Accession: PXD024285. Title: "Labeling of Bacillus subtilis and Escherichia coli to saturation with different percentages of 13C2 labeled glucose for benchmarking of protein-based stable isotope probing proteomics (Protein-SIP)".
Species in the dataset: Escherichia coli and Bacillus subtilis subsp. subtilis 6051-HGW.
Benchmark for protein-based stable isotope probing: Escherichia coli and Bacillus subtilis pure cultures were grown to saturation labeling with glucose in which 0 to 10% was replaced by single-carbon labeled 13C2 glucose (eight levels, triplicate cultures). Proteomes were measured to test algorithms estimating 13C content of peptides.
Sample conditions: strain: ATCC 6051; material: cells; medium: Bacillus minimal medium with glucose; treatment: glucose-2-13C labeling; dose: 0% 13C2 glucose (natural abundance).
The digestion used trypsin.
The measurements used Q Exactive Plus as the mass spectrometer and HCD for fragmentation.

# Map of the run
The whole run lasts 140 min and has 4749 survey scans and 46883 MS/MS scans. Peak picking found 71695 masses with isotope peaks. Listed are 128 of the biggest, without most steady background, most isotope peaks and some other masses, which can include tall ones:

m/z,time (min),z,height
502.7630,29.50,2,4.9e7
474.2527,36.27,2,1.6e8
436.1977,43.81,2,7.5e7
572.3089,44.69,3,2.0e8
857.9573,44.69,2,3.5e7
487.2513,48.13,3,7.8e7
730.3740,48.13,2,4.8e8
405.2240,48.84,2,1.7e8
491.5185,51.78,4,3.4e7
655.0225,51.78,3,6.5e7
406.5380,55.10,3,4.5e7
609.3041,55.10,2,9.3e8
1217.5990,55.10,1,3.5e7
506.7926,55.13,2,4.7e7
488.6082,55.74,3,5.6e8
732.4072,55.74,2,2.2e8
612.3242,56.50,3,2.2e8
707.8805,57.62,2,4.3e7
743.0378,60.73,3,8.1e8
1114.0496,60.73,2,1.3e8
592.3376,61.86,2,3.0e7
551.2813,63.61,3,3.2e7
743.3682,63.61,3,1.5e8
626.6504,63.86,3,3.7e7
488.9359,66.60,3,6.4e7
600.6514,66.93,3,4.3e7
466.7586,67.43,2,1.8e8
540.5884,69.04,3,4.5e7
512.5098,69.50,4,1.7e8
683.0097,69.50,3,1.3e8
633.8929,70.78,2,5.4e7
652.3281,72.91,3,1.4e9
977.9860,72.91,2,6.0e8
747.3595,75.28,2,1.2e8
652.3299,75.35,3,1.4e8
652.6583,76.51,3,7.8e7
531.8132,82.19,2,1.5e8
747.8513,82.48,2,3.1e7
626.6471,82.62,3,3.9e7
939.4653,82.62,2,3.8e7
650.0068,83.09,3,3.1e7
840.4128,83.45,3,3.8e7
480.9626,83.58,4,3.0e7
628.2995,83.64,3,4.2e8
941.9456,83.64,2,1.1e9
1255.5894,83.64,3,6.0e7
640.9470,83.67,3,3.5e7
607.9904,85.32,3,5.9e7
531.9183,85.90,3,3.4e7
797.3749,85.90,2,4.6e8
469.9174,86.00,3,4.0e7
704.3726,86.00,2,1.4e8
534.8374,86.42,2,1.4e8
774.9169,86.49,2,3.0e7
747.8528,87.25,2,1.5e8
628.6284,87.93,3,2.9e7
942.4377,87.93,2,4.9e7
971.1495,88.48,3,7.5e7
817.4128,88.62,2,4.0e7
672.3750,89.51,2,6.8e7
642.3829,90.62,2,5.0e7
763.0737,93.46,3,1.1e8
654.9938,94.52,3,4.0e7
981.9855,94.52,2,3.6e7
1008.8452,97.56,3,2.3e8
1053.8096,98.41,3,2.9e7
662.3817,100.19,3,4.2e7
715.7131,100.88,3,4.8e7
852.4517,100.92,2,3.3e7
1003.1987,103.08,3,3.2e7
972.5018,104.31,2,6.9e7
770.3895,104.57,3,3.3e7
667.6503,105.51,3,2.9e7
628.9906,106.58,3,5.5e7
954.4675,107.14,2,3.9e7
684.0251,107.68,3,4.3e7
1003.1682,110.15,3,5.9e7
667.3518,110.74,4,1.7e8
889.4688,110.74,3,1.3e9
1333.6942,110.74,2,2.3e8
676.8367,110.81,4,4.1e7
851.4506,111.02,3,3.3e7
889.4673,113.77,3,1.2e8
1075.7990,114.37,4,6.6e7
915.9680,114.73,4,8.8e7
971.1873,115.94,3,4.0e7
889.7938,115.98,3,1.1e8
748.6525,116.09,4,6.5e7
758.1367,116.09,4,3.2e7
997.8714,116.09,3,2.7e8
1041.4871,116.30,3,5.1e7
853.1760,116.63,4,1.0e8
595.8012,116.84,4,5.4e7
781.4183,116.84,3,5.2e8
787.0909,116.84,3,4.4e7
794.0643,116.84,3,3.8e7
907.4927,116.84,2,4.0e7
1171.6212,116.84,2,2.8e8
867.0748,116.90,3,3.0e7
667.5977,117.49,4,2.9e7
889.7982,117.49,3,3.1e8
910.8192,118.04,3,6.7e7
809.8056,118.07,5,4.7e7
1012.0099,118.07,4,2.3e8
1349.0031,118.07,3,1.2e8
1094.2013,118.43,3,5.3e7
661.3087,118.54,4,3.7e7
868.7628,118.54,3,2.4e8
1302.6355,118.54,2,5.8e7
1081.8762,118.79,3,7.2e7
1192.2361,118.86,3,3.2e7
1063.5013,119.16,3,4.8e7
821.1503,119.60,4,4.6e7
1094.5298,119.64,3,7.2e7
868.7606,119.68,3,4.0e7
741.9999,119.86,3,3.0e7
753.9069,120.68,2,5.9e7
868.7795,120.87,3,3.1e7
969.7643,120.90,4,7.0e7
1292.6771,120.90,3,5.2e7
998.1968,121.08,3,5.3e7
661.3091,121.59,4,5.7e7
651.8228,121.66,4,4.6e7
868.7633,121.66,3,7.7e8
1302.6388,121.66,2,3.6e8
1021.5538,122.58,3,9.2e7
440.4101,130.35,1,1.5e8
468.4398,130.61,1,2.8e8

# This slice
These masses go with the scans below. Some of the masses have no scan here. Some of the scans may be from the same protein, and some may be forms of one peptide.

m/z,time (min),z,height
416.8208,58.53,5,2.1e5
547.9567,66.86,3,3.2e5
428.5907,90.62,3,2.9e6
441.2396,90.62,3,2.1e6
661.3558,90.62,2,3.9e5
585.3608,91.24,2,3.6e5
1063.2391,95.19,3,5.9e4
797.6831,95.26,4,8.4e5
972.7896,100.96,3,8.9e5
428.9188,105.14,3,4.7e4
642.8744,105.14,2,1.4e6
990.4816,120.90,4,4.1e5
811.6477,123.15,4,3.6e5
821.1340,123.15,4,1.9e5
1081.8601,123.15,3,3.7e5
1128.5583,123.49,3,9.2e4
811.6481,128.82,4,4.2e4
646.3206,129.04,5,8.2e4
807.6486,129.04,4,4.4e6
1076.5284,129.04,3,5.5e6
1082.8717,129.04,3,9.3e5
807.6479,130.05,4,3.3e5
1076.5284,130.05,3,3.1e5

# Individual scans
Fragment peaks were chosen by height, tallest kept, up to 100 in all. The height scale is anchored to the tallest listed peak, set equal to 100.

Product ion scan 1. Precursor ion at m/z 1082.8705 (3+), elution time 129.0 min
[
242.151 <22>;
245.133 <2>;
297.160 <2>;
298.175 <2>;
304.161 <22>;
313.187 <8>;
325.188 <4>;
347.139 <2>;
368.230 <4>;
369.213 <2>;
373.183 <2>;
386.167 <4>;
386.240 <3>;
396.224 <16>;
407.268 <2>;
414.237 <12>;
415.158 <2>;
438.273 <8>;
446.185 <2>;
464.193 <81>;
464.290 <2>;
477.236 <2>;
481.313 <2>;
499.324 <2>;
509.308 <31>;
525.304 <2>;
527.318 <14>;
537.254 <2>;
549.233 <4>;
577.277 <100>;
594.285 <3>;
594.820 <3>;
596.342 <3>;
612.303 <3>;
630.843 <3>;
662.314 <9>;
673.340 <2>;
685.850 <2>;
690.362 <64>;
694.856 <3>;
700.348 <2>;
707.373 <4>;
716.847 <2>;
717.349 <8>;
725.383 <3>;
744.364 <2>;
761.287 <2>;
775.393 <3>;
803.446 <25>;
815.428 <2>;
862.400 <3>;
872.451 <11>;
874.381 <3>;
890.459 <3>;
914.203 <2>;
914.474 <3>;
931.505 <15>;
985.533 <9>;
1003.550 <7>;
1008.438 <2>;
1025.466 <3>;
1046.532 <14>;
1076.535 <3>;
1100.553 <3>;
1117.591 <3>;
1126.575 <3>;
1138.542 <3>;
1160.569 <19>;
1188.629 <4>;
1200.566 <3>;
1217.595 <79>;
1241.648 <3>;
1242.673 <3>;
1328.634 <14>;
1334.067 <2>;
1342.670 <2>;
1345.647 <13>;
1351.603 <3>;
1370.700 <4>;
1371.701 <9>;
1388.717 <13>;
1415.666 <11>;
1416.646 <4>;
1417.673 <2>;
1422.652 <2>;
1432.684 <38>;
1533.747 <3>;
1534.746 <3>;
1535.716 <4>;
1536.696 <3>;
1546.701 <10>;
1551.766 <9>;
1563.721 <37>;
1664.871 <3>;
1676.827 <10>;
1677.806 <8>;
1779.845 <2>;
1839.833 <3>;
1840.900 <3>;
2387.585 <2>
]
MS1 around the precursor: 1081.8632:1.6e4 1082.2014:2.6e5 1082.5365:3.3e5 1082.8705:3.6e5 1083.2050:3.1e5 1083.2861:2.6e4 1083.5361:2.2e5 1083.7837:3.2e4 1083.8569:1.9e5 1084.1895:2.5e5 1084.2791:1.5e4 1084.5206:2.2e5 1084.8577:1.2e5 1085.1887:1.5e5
Proposed sequence: GLAATISEFINAAEYIM(ox)SQGNDQIILC(cam)ER at M+3
Reliability: good
Marked peaks: 242.151: b3 | 304.161: y2 | 313.187: b4 | 386.167: int NAAE | 386.240: a5 | 396.224: b5-H2O | 414.237: b5 | 415.158: int QGND | 446.185: y3-H2O | 464.193: y3 | 477.236: int ISEF | 499.324: a6 | 509.308: b6-H2O | 527.318: b6 | 577.277: y4 | 596.342: b7-H2O | 673.340: y11++ | 690.362: y5 | 716.847: y12++ | 717.349: y12++ isotope | 725.383: b8-H2O | 803.446: y6 | 872.451: b9-H2O | 890.459: b9 | 914.474: y7-NH3 | 931.505: y7 | 985.533: b10-H2O | 1003.550: b10 | 1046.532: y8 | 1100.553: b11-NH3 | 1117.591: b11 | 1160.569: y9 | 1188.629: b12 | 1200.566: y10-NH3 | 1217.595: y10 | 1241.648: b13-H2O | 1328.634: y11-NH3 | 1345.647: y11 | 1370.700: b14-H2O | 1371.701: b14-H2O isotope | 1388.717: b14 | 1415.666: y24++ | 1432.684: y12 | 1533.747: b15-H2O | 1534.746: b15-NH3 | 1551.766: b15 | 1664.871: b16

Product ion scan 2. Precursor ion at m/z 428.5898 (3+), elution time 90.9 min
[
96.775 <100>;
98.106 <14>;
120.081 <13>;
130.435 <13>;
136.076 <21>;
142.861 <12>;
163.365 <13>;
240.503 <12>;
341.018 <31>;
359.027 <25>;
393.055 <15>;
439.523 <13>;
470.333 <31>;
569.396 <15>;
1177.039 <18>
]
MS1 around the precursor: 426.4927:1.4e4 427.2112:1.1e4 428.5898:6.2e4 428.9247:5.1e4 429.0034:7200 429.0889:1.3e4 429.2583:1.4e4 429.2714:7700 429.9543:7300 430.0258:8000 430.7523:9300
Proposed sequence: NTLDISAVPILK
Reliability: tentative
Marked peaks: 470.333: y4 | 569.396: y5

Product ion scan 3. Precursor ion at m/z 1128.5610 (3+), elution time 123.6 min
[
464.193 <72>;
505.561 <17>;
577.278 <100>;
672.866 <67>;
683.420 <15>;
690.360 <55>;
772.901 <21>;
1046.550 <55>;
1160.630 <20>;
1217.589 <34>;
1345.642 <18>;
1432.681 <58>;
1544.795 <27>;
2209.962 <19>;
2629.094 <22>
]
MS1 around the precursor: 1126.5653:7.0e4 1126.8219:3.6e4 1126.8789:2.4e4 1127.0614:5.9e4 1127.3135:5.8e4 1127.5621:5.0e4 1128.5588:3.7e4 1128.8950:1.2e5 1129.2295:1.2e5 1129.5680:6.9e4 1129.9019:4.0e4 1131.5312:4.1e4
Proposed sequence: RGLAATISEFINAAEYIMSQGNDQIILC(cam)ER
Reliability: good
Marked peaks: 464.193: y3 | 577.278: y4 | 672.866: b13++ | 683.420: b7 | 690.360: y5 | 772.901: b15++ | 1046.550: b10 | 1217.589: y10 | 1345.642: y11 | 1432.681: y12 | 1544.795: b15

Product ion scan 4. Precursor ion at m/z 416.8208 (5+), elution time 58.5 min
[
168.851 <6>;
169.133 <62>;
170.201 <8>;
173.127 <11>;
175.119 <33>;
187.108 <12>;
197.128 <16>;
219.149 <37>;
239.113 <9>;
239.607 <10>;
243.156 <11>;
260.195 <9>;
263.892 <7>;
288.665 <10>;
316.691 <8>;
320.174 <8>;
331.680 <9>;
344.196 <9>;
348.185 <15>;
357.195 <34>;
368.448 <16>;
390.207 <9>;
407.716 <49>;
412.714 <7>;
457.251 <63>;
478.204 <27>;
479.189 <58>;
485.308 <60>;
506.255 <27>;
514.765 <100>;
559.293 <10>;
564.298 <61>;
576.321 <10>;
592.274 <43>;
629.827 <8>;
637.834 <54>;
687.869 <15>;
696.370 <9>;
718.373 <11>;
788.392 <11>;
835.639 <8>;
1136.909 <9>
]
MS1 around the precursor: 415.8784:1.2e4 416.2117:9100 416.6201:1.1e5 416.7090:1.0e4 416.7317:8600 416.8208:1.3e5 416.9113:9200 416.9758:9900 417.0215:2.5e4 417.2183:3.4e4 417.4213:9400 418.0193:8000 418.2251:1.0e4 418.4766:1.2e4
Proposed sequence: QETHLPVFVDVTHSTGRR at M+1
Reliability: good
Marked peaks: 169.133: int PV-CO | 175.119: y1 | 197.128: int PV | 239.113: int TH | 239.607: b4-H2O++ | 288.665: y5++ | 344.196: int PVF | 348.185: y6-H2O++ | 357.195: y6++ | 407.716: y7++ | 457.251: y8++ | 478.204: b4-H2O | 479.189: b4-NH3 | 506.255: y9-NH3++ | 514.765: y9++ | 559.293: y5-NH3 | 564.298: y10++ | 576.321: y5 | 592.274: b5-NH3 | 637.834: y11++ | 788.392: b7-NH3

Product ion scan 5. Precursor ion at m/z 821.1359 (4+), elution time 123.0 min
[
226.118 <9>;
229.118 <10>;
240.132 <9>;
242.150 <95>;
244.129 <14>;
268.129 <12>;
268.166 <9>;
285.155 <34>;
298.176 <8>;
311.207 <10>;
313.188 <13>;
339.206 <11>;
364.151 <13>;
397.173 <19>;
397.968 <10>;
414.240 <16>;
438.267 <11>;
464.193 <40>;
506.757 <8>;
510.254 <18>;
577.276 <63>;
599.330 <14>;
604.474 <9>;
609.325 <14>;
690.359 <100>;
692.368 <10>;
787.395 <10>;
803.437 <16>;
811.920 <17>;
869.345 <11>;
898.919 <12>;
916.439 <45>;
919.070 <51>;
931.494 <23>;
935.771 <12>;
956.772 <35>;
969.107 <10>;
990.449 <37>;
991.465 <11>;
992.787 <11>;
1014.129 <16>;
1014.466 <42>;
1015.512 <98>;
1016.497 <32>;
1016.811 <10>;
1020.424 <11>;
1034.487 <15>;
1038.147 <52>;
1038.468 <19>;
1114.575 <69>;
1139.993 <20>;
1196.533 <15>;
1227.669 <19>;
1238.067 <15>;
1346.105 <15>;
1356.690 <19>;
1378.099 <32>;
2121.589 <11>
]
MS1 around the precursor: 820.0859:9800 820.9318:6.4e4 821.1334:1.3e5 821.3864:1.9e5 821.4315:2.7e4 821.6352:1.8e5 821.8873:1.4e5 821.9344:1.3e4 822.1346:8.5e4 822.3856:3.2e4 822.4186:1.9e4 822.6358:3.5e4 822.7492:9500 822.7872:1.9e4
Proposed sequence: GLAATISEFINAAEYIM(ox)SQGNDQIILC(cam)ER with a potassium ion in place of a proton (+37.956 Da) (unlocalised)
Reliability: tentative
Marked peaks: 226.118: int AAT-H2O | 242.150: b3 | 244.129: int AAT | 313.188: b4 | 364.151: int SEF | 414.240: b5 | 464.193: y3 | 577.276: y4 | 690.359: y5 | 803.437: y6 | 931.494: y7 | 1038.468: y17-H2O++ | 1139.993: y19++ | 1196.533: y20++ | 1346.105: y23-CH4SO++ | 1378.099: y23++

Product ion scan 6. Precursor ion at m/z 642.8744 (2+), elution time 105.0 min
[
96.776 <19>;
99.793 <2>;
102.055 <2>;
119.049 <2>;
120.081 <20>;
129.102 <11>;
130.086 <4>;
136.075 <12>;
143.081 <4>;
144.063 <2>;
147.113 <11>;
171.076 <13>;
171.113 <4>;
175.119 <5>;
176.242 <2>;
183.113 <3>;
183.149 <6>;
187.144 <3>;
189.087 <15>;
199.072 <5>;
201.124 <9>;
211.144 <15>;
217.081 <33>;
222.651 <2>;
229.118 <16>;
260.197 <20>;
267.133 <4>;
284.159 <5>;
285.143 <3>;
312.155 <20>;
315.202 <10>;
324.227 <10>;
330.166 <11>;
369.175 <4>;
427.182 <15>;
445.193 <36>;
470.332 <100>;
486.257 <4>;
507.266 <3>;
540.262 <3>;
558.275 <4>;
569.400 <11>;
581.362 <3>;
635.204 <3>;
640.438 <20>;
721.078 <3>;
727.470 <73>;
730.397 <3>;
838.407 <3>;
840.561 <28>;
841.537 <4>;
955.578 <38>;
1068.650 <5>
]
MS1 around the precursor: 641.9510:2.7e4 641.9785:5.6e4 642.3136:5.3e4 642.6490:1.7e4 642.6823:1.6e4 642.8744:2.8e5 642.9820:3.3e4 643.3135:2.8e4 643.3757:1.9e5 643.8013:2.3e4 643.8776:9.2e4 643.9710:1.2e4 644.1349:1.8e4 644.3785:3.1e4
Proposed sequence: N(deam)TLDISAVPILK
Reliability: firm
Marked peaks: 129.102: y1-H2O | 130.086: y1-NH3 | 147.113: y1 | 171.113: int AV | 183.113: int IS-H2O | 183.149: int PI-CO | 189.087: a2 | 199.072: b2-H2O | 201.124: int IS | 211.144: int PI | 217.081: b2 | 229.118: int LD | 260.197: y2 | 312.155: b3-H2O | 324.227: int PIL | 330.166: b3 | 427.182: b4-H2O | 445.193: b4 | 470.332: y4 | 540.262: b5-H2O | 558.275: b5 | 569.400: y5 | 640.438: y6 | 727.470: y7 | 840.561: y8 | 955.578: y9

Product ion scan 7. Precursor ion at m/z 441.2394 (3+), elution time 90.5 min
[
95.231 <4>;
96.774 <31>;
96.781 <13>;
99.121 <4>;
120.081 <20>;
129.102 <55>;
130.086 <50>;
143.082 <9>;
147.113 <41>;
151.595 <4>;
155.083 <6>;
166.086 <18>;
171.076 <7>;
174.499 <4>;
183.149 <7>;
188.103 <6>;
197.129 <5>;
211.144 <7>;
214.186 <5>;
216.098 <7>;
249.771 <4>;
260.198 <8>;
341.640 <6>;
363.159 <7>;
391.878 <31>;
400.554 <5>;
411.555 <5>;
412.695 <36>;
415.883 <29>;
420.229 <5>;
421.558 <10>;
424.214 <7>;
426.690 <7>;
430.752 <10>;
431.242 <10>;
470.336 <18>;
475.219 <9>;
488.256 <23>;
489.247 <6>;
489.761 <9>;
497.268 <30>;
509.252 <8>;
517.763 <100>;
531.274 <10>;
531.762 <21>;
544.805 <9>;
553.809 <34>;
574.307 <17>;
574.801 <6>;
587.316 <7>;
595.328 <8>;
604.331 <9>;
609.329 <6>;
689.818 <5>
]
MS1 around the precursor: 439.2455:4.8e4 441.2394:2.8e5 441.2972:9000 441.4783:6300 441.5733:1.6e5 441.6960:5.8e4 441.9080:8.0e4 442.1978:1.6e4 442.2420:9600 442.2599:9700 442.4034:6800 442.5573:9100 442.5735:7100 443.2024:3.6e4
Compared with scan 6, the neutral mass is about 36.96 Da heavier. Recurring here: that scan's y1, y2 and y4.
Proposed sequence: NTLDISAVPILK and a calcium ion in place of two protons (+37.947 Da), position not fixed by the fragments
Reliability: good
Marked peaks: 129.102: y1-H2O | 130.086: y1-NH3 | 147.113: y1 | 188.103: a2 | 216.098: b2 | 260.198: y2 | 470.336: y4 | 488.256: y9-H2O++ | 497.268: y9++ | 544.805: y10-H2O++ | 553.809: y10++ | 595.328: y11-H2O++ | 604.331: y11++

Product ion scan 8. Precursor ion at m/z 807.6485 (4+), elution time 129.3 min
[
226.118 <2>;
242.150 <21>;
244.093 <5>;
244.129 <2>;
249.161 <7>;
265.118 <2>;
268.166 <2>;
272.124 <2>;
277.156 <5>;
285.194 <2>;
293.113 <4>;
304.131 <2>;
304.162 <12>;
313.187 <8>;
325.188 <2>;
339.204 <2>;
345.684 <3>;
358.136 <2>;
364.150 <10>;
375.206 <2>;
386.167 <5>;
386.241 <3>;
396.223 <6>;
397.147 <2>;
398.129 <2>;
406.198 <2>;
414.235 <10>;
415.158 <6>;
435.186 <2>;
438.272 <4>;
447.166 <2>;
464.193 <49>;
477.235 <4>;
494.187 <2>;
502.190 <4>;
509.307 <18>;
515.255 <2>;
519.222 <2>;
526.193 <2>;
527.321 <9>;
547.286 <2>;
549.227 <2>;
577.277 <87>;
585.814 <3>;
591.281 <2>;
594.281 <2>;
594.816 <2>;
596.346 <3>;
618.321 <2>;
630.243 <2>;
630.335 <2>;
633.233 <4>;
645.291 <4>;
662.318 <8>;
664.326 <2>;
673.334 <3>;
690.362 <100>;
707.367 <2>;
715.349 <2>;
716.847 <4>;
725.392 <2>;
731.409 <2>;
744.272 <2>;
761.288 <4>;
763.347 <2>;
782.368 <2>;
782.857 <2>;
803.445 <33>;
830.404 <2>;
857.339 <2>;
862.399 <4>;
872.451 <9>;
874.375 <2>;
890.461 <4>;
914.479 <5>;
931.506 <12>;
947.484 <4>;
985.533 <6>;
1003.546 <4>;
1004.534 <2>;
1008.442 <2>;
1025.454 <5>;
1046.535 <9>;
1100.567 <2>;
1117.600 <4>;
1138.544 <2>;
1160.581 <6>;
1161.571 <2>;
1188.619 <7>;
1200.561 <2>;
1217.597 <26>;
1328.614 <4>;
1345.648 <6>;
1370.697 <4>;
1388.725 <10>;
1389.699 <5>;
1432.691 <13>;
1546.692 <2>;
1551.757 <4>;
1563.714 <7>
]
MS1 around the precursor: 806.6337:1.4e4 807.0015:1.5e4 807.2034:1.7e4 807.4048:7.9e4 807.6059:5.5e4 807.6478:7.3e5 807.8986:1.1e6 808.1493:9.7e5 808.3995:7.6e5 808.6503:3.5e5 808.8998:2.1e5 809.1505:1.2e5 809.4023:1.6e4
Against scan 3, this peptide measures about 156.10 Da lighter. The peaks in common include that scan's y3, y4, y5, y10, y11 and y12. Shifted by that mass: scan 3's b7 to 527.321 (b6 here), b10 to 890.461 (b9 here), b15 to 1388.725 (b14 here).
Proposed sequence: GLAATISEFINAAEYIMSQGNDQIILC(cam)ER
Reliability: firm
Marked peaks: 226.118: int AAT-H2O | 242.150: b3 | 244.093: int DQ | 244.129: int AAT | 249.161: int YI-CO | 265.118: int EY-CO | 272.124: int AAE | 277.156: int YI | 285.194: a4 | 293.113: int EY | 304.162: y2 | 313.187: b4 | 345.684: y5++ | 358.136: int NDQ | 364.150: int SEF | 375.206: int FIN | 386.167: int NAAE | 386.241: a5 | 396.223: b5-H2O | 406.198: int EYI | 414.235: b5 | 415.158: int QGND | 435.186: int AAEY | 447.166: y3-NH3 | 464.193: y3 | 477.235: int ISEF | 509.307: b6-H2O | 515.255: y8-NH3++ | 527.321: b6 | 577.277: y4 | 596.346: b7-H2O | 664.326: y11-H2O++ | 673.334: y11++ | 690.362: y5 | 716.847: y12++ | 725.392: b8-H2O | 782.368: y13++ | 803.445: y6 | 830.404: y14-NH3++ | 872.451: b9-H2O | 890.461: b9 | 914.479: y7-NH3 | 931.506: y7 | 985.533: b10-H2O | 1003.546: b10 | 1046.535: y8 | 1100.567: b11-NH3 | 1117.600: b11 | 1160.581: y9 | 1188.619: b12 | 1200.561: y10-NH3 | 1217.597: y10 | 1328.614: y11-NH3 | 1345.648: y11 | 1370.697: b14-H2O | 1388.725: b14 | 1432.691: y12 | 1546.692: y13-NH3 | 1551.757: b15 | 1563.714: y13

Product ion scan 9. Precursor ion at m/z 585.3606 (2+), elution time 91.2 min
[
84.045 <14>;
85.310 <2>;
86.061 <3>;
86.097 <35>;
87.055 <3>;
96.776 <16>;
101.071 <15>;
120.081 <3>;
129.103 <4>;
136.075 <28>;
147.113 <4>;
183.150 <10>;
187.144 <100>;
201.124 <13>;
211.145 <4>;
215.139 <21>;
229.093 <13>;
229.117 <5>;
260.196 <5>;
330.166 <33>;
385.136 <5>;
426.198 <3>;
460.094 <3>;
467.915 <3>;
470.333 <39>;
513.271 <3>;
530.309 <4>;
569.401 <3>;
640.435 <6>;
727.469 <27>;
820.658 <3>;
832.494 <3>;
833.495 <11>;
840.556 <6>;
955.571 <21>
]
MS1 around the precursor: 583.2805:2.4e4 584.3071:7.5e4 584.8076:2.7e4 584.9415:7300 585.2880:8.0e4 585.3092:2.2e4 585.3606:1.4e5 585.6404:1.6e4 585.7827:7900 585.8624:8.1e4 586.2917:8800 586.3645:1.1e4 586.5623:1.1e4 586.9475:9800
Against scan 6, the neutral mass is about 115.03 Da lighter. Shared peaks include that scan's y1, y2, y4, y5, y6, y7, y8 and y9. Moved by the same mass: that scan's b3 to 215.139 (b2 here), b4 to 330.166 (b3 here).
Proposed sequence: TLDISAVPILK
Reliability: firm
Marked peaks: 86.097: immonium L/I | 129.103: y1-H2O | 147.113: y1 | 183.150: int PI-CO | 187.144: a2 | 201.124: int IS | 211.145: int PI | 215.139: b2 | 229.117: int LD | 260.196: y2 | 330.166: b3 | 470.333: y4 | 569.401: y5 | 640.435: y6 | 727.469: y7 | 840.556: y8 | 955.571: y9

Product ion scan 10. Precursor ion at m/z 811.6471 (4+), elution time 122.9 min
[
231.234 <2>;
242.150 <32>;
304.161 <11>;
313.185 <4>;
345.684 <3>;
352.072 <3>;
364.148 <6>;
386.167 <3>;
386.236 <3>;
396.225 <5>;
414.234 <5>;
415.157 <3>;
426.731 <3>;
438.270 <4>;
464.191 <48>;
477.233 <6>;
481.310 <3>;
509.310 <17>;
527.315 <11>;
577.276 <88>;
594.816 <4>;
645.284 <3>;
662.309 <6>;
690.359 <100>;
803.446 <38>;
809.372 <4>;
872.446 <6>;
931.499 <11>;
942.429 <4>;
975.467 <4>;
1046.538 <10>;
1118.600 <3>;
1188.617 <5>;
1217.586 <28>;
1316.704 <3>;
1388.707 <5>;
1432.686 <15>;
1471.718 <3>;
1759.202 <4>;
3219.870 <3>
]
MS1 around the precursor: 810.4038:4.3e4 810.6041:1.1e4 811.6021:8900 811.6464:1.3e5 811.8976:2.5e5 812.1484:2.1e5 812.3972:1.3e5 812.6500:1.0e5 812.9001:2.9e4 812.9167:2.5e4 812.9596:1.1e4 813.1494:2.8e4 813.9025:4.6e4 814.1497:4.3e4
Compared with scan 8, the neutral mass is about 15.99 Da heavier. The peaks in common include that scan's y4, y5, y5++, y6, y7, y8, y10 and y12.
Proposed sequence: GLAATISEFINAAEYIM(ox)SQGNDQIILC(cam)ER
Reliability: firm
Marked peaks: 242.150: b3 | 304.161: y2 | 313.185: b4 | 345.684: y5++ | 364.148: int SEF | 386.167: int NAAE | 396.225: b5-H2O | 414.234: b5 | 415.157: int QGND | 464.191: y3 | 477.233: int ISEF | 509.310: b6-H2O | 527.315: b6 | 577.276: y4 | 690.359: y5 | 803.446: y6 | 872.446: b9-H2O | 931.499: y7 | 1046.538: y8 | 1188.617: b12 | 1217.586: y10 | 1388.707: b14 | 1432.686: y12

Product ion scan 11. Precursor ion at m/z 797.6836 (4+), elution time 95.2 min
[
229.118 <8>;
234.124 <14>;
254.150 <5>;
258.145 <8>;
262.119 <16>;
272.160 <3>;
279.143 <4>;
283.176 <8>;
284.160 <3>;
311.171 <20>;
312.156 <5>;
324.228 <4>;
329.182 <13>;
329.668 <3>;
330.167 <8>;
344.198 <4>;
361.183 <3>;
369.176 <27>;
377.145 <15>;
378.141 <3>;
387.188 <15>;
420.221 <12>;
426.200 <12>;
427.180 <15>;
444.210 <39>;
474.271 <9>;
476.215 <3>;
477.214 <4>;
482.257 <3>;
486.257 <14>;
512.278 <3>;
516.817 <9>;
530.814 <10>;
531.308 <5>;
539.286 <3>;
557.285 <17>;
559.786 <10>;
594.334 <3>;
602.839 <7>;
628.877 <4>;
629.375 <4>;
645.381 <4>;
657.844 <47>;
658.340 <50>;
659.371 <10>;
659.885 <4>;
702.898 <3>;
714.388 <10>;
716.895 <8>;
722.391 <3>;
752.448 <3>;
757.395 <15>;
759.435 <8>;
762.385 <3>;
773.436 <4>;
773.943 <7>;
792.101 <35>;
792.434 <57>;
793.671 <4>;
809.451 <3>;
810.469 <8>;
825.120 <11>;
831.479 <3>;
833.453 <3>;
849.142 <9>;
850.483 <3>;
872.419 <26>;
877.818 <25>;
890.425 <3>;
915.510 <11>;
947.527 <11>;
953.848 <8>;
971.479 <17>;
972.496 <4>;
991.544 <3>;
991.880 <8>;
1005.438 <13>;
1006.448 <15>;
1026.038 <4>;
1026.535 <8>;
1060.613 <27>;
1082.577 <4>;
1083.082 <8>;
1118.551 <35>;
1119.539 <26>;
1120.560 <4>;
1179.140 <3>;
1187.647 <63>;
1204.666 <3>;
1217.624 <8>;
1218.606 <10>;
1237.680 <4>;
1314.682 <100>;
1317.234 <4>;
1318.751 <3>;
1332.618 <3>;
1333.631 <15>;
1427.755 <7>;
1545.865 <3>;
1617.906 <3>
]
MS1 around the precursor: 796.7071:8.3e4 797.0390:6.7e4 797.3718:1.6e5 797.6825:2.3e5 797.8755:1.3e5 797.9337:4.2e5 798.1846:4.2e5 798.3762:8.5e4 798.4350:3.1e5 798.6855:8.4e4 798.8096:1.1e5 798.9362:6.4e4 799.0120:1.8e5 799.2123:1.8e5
Proposed sequence: NTLDISAVPILKQETHLPVFVDVTHSTGR
Reliability: firm
Marked peaks: 229.118: int LD | 254.150: int ISA-H2O | 258.145: int SAV | 272.160: int ISA | 279.143: y5++ | 311.171: b3-H2O | 312.156: b3-NH3 | 324.228: int PIL | 329.182: b3 | 329.668: y6++ | 330.167: int TLD | 344.198: int PVF | 387.188: int DISA | 420.221: y4 | 426.200: b4-H2O | 427.180: b4-NH3 | 444.210: b4 | 486.257: y9++ | 539.286: b5-H2O | 557.285: b5 | 559.786: y10++ | 657.844: y12++ | 658.340: y12++ isotope | 714.388: y13++ | 757.395: y7 | 792.101: y21+++ | 792.434: y21+++ isotope | 825.120: y22+++ | 833.453: y15++ | 872.419: y8 | 877.818: b24+++ | 915.510: y25+++ | 953.848: y26+++ | 971.479: y9 | 991.544: y27+++ | 991.880: y27+++ isotope | 1026.038: y18++ | 1026.535: y18++ isotope | 1082.577: y19++ | 1083.082: y19++ isotope | 1118.551: y10 | 1179.140: y21-NH3++ | 1187.647: y21++ | 1217.624: y11 | 1314.682: y12 | 1427.755: y13
Likely interfering peptide: NFDVLDEETGLADR (2+), giving 262.119: b2 | 361.183: y3 | 377.145: b3 | 474.271: y4 | 476.215: b4 | 890.425: y8

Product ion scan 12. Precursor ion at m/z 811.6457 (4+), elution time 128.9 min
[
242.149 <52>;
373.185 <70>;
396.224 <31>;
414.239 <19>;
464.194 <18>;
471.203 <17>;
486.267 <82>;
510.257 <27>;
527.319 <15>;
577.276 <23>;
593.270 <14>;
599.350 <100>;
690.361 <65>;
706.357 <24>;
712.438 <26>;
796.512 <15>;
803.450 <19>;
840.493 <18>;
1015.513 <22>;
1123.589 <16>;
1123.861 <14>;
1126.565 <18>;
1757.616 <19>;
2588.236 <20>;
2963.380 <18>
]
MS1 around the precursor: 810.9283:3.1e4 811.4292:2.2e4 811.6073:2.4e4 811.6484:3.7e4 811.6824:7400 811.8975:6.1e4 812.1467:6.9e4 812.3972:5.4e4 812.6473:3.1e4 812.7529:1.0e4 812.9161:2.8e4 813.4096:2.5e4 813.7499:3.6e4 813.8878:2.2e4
Same precursor as scan 10, but 6 min later. Shared peaks include that scan's b3, b5, b6, y3, y4, y5 and y6.
Proposed sequence: GLAATISEFINAAEYIM(ox)SQGNDQIILC(cam)ER
Reliability: good
Marked peaks: 242.149: b3 | 396.224: b5-H2O | 414.239: b5 | 464.194: y3 | 527.319: b6 | 577.276: y4 | 690.361: y5 | 803.450: y6

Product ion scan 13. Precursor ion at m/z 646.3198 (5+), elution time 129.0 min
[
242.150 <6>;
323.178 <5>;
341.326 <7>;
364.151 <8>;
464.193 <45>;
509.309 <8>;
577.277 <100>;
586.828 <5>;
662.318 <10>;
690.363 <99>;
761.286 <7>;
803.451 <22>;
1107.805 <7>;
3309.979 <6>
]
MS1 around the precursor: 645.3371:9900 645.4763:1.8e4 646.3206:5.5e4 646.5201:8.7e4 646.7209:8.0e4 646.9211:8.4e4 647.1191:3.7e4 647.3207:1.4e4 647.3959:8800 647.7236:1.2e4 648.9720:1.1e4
The same neutral mass as scan 8, at another charge and at about the same time. Shared peaks include that scan's b3, y3, y4, y5 and y6.
Proposed sequence: GLAATISEFINAAEYIMSQGNDQIILC(cam)ER
Reliability: tentative
Marked peaks: 242.150: b3 | 364.151: int SEF | 464.193: y3 | 509.309: b6-H2O | 577.277: y4 | 690.363: y5 | 803.451: y6

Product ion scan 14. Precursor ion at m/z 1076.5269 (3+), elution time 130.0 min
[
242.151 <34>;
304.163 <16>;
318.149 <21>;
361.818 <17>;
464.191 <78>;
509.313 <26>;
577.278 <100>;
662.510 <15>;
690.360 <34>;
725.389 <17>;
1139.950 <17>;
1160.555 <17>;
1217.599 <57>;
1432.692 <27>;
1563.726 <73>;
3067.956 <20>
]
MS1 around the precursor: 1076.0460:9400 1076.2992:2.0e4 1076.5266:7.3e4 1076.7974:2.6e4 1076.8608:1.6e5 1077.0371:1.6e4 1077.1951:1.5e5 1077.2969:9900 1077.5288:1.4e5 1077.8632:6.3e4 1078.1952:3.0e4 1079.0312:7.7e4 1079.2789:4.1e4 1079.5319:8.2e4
The same neutral mass as scan 8, in a different charge state. Shared peaks include scan 8's b3, y2, y3, y4, y5, y10, y12 and y13.
Proposed sequence: GLAATISEFINAAEYIMSQGNDQIILC(cam)ER
Reliability: good
Marked peaks: 242.151: b3 | 304.163: y2 | 464.191: y3 | 509.313: b6-H2O | 577.278: y4 | 690.360: y5 | 725.389: b8-H2O | 1217.599: y10 | 1432.692: y12 | 1563.726: y13

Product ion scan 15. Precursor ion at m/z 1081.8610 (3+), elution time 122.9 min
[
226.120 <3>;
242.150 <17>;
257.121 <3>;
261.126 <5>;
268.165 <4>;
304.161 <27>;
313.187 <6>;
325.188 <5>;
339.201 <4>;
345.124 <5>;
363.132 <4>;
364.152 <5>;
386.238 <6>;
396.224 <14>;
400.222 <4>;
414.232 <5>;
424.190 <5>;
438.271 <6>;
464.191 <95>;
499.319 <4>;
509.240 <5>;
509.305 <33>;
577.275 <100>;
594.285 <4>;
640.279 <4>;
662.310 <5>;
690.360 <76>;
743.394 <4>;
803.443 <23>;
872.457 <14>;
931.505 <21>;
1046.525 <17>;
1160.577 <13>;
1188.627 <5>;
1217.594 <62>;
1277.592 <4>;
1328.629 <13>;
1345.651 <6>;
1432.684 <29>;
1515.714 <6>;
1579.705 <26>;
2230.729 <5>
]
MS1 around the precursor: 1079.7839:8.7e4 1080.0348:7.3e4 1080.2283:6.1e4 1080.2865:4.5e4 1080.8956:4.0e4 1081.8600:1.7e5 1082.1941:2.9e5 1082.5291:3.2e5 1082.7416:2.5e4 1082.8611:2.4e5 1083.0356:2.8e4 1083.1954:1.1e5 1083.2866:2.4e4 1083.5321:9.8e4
The same neutral mass as scan 10, in a different charge state and at about the same time. The peaks in common include that scan's y3, y4, y5, y6, y7, y8, y10 and y12.
Proposed sequence: GLAATISEFINAAEYIM(ox)SQGNDQIILC(cam)ER
Reliability: firm
Marked peaks: 242.150: b3 | 261.126: int IM(ox) | 304.161: y2 | 313.187: b4 | 345.124: int M(ox)SQ-H2O | 363.132: int M(ox)SQ | 364.152: int SEF | 386.238: a5 | 396.224: b5-H2O | 414.232: b5 | 424.190: int YIM(ox) | 464.191: y3 | 509.305: b6-H2O | 577.275: y4 | 690.360: y5 | 743.394: b8 | 803.443: y6 | 872.457: b9-H2O | 931.505: y7 | 1046.525: y8 | 1160.577: y9 | 1188.627: b12 | 1217.594: y10 | 1328.629: y11-NH3 | 1345.651: y11 | 1432.684: y12 | 1515.714: y13-CH4SO | 1579.705: y13

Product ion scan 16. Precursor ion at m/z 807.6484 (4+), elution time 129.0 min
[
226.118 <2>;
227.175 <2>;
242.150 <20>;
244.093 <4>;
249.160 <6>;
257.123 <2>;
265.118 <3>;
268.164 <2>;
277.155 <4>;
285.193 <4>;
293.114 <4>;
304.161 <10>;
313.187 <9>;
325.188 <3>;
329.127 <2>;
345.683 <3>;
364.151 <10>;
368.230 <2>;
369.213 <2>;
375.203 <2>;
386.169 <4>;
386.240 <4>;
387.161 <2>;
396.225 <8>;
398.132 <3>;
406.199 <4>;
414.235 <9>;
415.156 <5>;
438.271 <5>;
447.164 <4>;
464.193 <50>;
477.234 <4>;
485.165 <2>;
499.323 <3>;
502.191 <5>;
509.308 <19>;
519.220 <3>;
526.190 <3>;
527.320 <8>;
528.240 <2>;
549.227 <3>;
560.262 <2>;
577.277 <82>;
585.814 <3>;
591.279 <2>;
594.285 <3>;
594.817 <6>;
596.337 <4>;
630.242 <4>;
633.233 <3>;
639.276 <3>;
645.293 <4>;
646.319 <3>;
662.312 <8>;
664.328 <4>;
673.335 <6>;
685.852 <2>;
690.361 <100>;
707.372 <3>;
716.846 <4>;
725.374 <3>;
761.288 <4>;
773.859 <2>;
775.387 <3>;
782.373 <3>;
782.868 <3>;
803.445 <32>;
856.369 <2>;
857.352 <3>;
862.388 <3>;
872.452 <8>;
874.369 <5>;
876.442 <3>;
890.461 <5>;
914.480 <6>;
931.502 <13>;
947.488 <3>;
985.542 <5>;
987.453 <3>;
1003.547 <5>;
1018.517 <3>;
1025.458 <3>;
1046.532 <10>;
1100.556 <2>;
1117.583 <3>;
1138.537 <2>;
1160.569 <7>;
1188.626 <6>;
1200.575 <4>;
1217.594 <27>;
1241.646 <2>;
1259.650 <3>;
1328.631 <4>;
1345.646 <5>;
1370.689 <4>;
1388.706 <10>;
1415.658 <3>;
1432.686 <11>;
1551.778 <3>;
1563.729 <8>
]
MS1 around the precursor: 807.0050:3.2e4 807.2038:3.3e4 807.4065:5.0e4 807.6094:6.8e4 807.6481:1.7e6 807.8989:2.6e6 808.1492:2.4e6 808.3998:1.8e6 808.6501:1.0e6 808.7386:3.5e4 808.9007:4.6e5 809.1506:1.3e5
The same precursor as scan 8 and at about the same time. The peaks in common include that scan's y9, y10, y11, y11++, y12, y12++, y13 and y13++.
Proposed sequence: GLAATISEFINAAEYIMSQGNDQIILC(cam)ER
Reliability: firm
Marked peaks: 227.175: int II | 242.150: b3 | 244.093: int DQ | 249.160: int YI-CO | 257.123: int NAA | 265.118: int EY-CO | 277.155: int YI | 285.193: a4 | 293.114: int EY | 304.161: y2 | 313.187: b4 | 345.683: y5++ | 364.151: int SEF | 375.203: int FIN | 386.169: int NAAE | 386.240: a5 | 387.161: int SQGN | 396.225: b5-H2O | 406.199: int EYI | 414.235: b5 | 415.156: int QGND | 447.164: y3-NH3 | 464.193: y3 | 477.234: int ISEF | 499.323: a6 | 509.308: b6-H2O | 527.320: b6 | 577.277: y4 | 596.337: b7-H2O | 664.328: y11-H2O++ | 673.335: y11++ | 690.361: y5 | 716.846: y12++ | 773.859: y13-NH3++ | 782.373: y13++ | 782.868: y13++ isotope | 803.445: y6 | 872.452: b9-H2O | 890.461: b9 | 914.480: y7-NH3 | 931.502: y7 | 985.542: b10-H2O | 1003.547: b10 | 1046.532: y8 | 1100.556: b11-NH3 | 1117.583: b11 | 1160.569: y9 | 1188.626: b12 | 1200.575: y10-NH3 | 1217.594: y10 | 1241.646: b13-H2O | 1328.631: y11-NH3 | 1345.646: y11 | 1370.689: b14-H2O | 1388.706: b14 | 1415.658: y12-NH3 | 1432.686: y12 | 1551.778: b15 | 1563.729: y13

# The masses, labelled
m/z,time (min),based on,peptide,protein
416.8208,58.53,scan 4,QETHLPVFVDVTHSTGRR at M+1,aroA
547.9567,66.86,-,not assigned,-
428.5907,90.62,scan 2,NTLDISAVPILK (uncertain),"aroA, if the peptide is right"
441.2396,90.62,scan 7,NTLDISAVPILK + a calcium ion in place of two protons (+37.947 Da) (site open),aroA
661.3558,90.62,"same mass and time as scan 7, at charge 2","NTLDISAVPILK, carrying a calcium ion in place of two protons (+37.947 Da) at an undetermined site",aroA
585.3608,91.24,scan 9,TLDISAVPILK,aroA
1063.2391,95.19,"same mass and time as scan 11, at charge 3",NTLDISAVPILKQETHLPVFVDVTHSTGR,aroA
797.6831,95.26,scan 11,NTLDISAVPILKQETHLPVFVDVTHSTGR,aroA
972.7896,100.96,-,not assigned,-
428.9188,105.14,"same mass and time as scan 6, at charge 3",N(deam)TLDISAVPILK,aroA
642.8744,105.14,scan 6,N(deam)TLDISAVPILK,aroA
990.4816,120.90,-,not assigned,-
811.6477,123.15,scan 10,GLAATISEFINAAEYIM(ox)SQGNDQIILC(cam)ER,aroA
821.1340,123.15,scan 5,GLAATISEFINAAEYIM(ox)SQGNDQIILC(cam)ER with a potassium ion in place of a proton (+37.956 Da); the site is not settled (only a guess),"aroA, if the peptide is right"
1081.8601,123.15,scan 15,GLAATISEFINAAEYIM(ox)SQGNDQIILC(cam)ER,aroA
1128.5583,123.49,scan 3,RGLAATISEFINAAEYIMSQGNDQIILC(cam)ER,aroA
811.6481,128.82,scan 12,GLAATISEFINAAEYIM(ox)SQGNDQIILC(cam)ER,aroA
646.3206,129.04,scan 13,GLAATISEFINAAEYIMSQGNDQIILC(cam)ER (uncertain),"aroA, if the peptide is right"
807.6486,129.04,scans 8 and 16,GLAATISEFINAAEYIMSQGNDQIILC(cam)ER,aroA
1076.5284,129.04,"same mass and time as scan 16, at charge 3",GLAATISEFINAAEYIMSQGNDQIILC(cam)ER,aroA
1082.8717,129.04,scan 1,GLAATISEFINAAEYIM(ox)SQGNDQIILC(cam)ER at M+3,aroA
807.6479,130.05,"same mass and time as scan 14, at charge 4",GLAATISEFINAAEYIMSQGNDQIILC(cam)ER,aroA
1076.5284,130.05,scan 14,GLAATISEFINAAEYIMSQGNDQIILC(cam)ER,aroA

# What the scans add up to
- Scans 1, 3, 4, 6, 7, 8, 9, 10, 11, 12, 14, 15 and 16: 6 peptides of Protein AroA(G) (aroA, P39912). These scans cover residues 232-261 and 272-301 of its 358 residues. Scans 2, 5 and 13 may belong here too.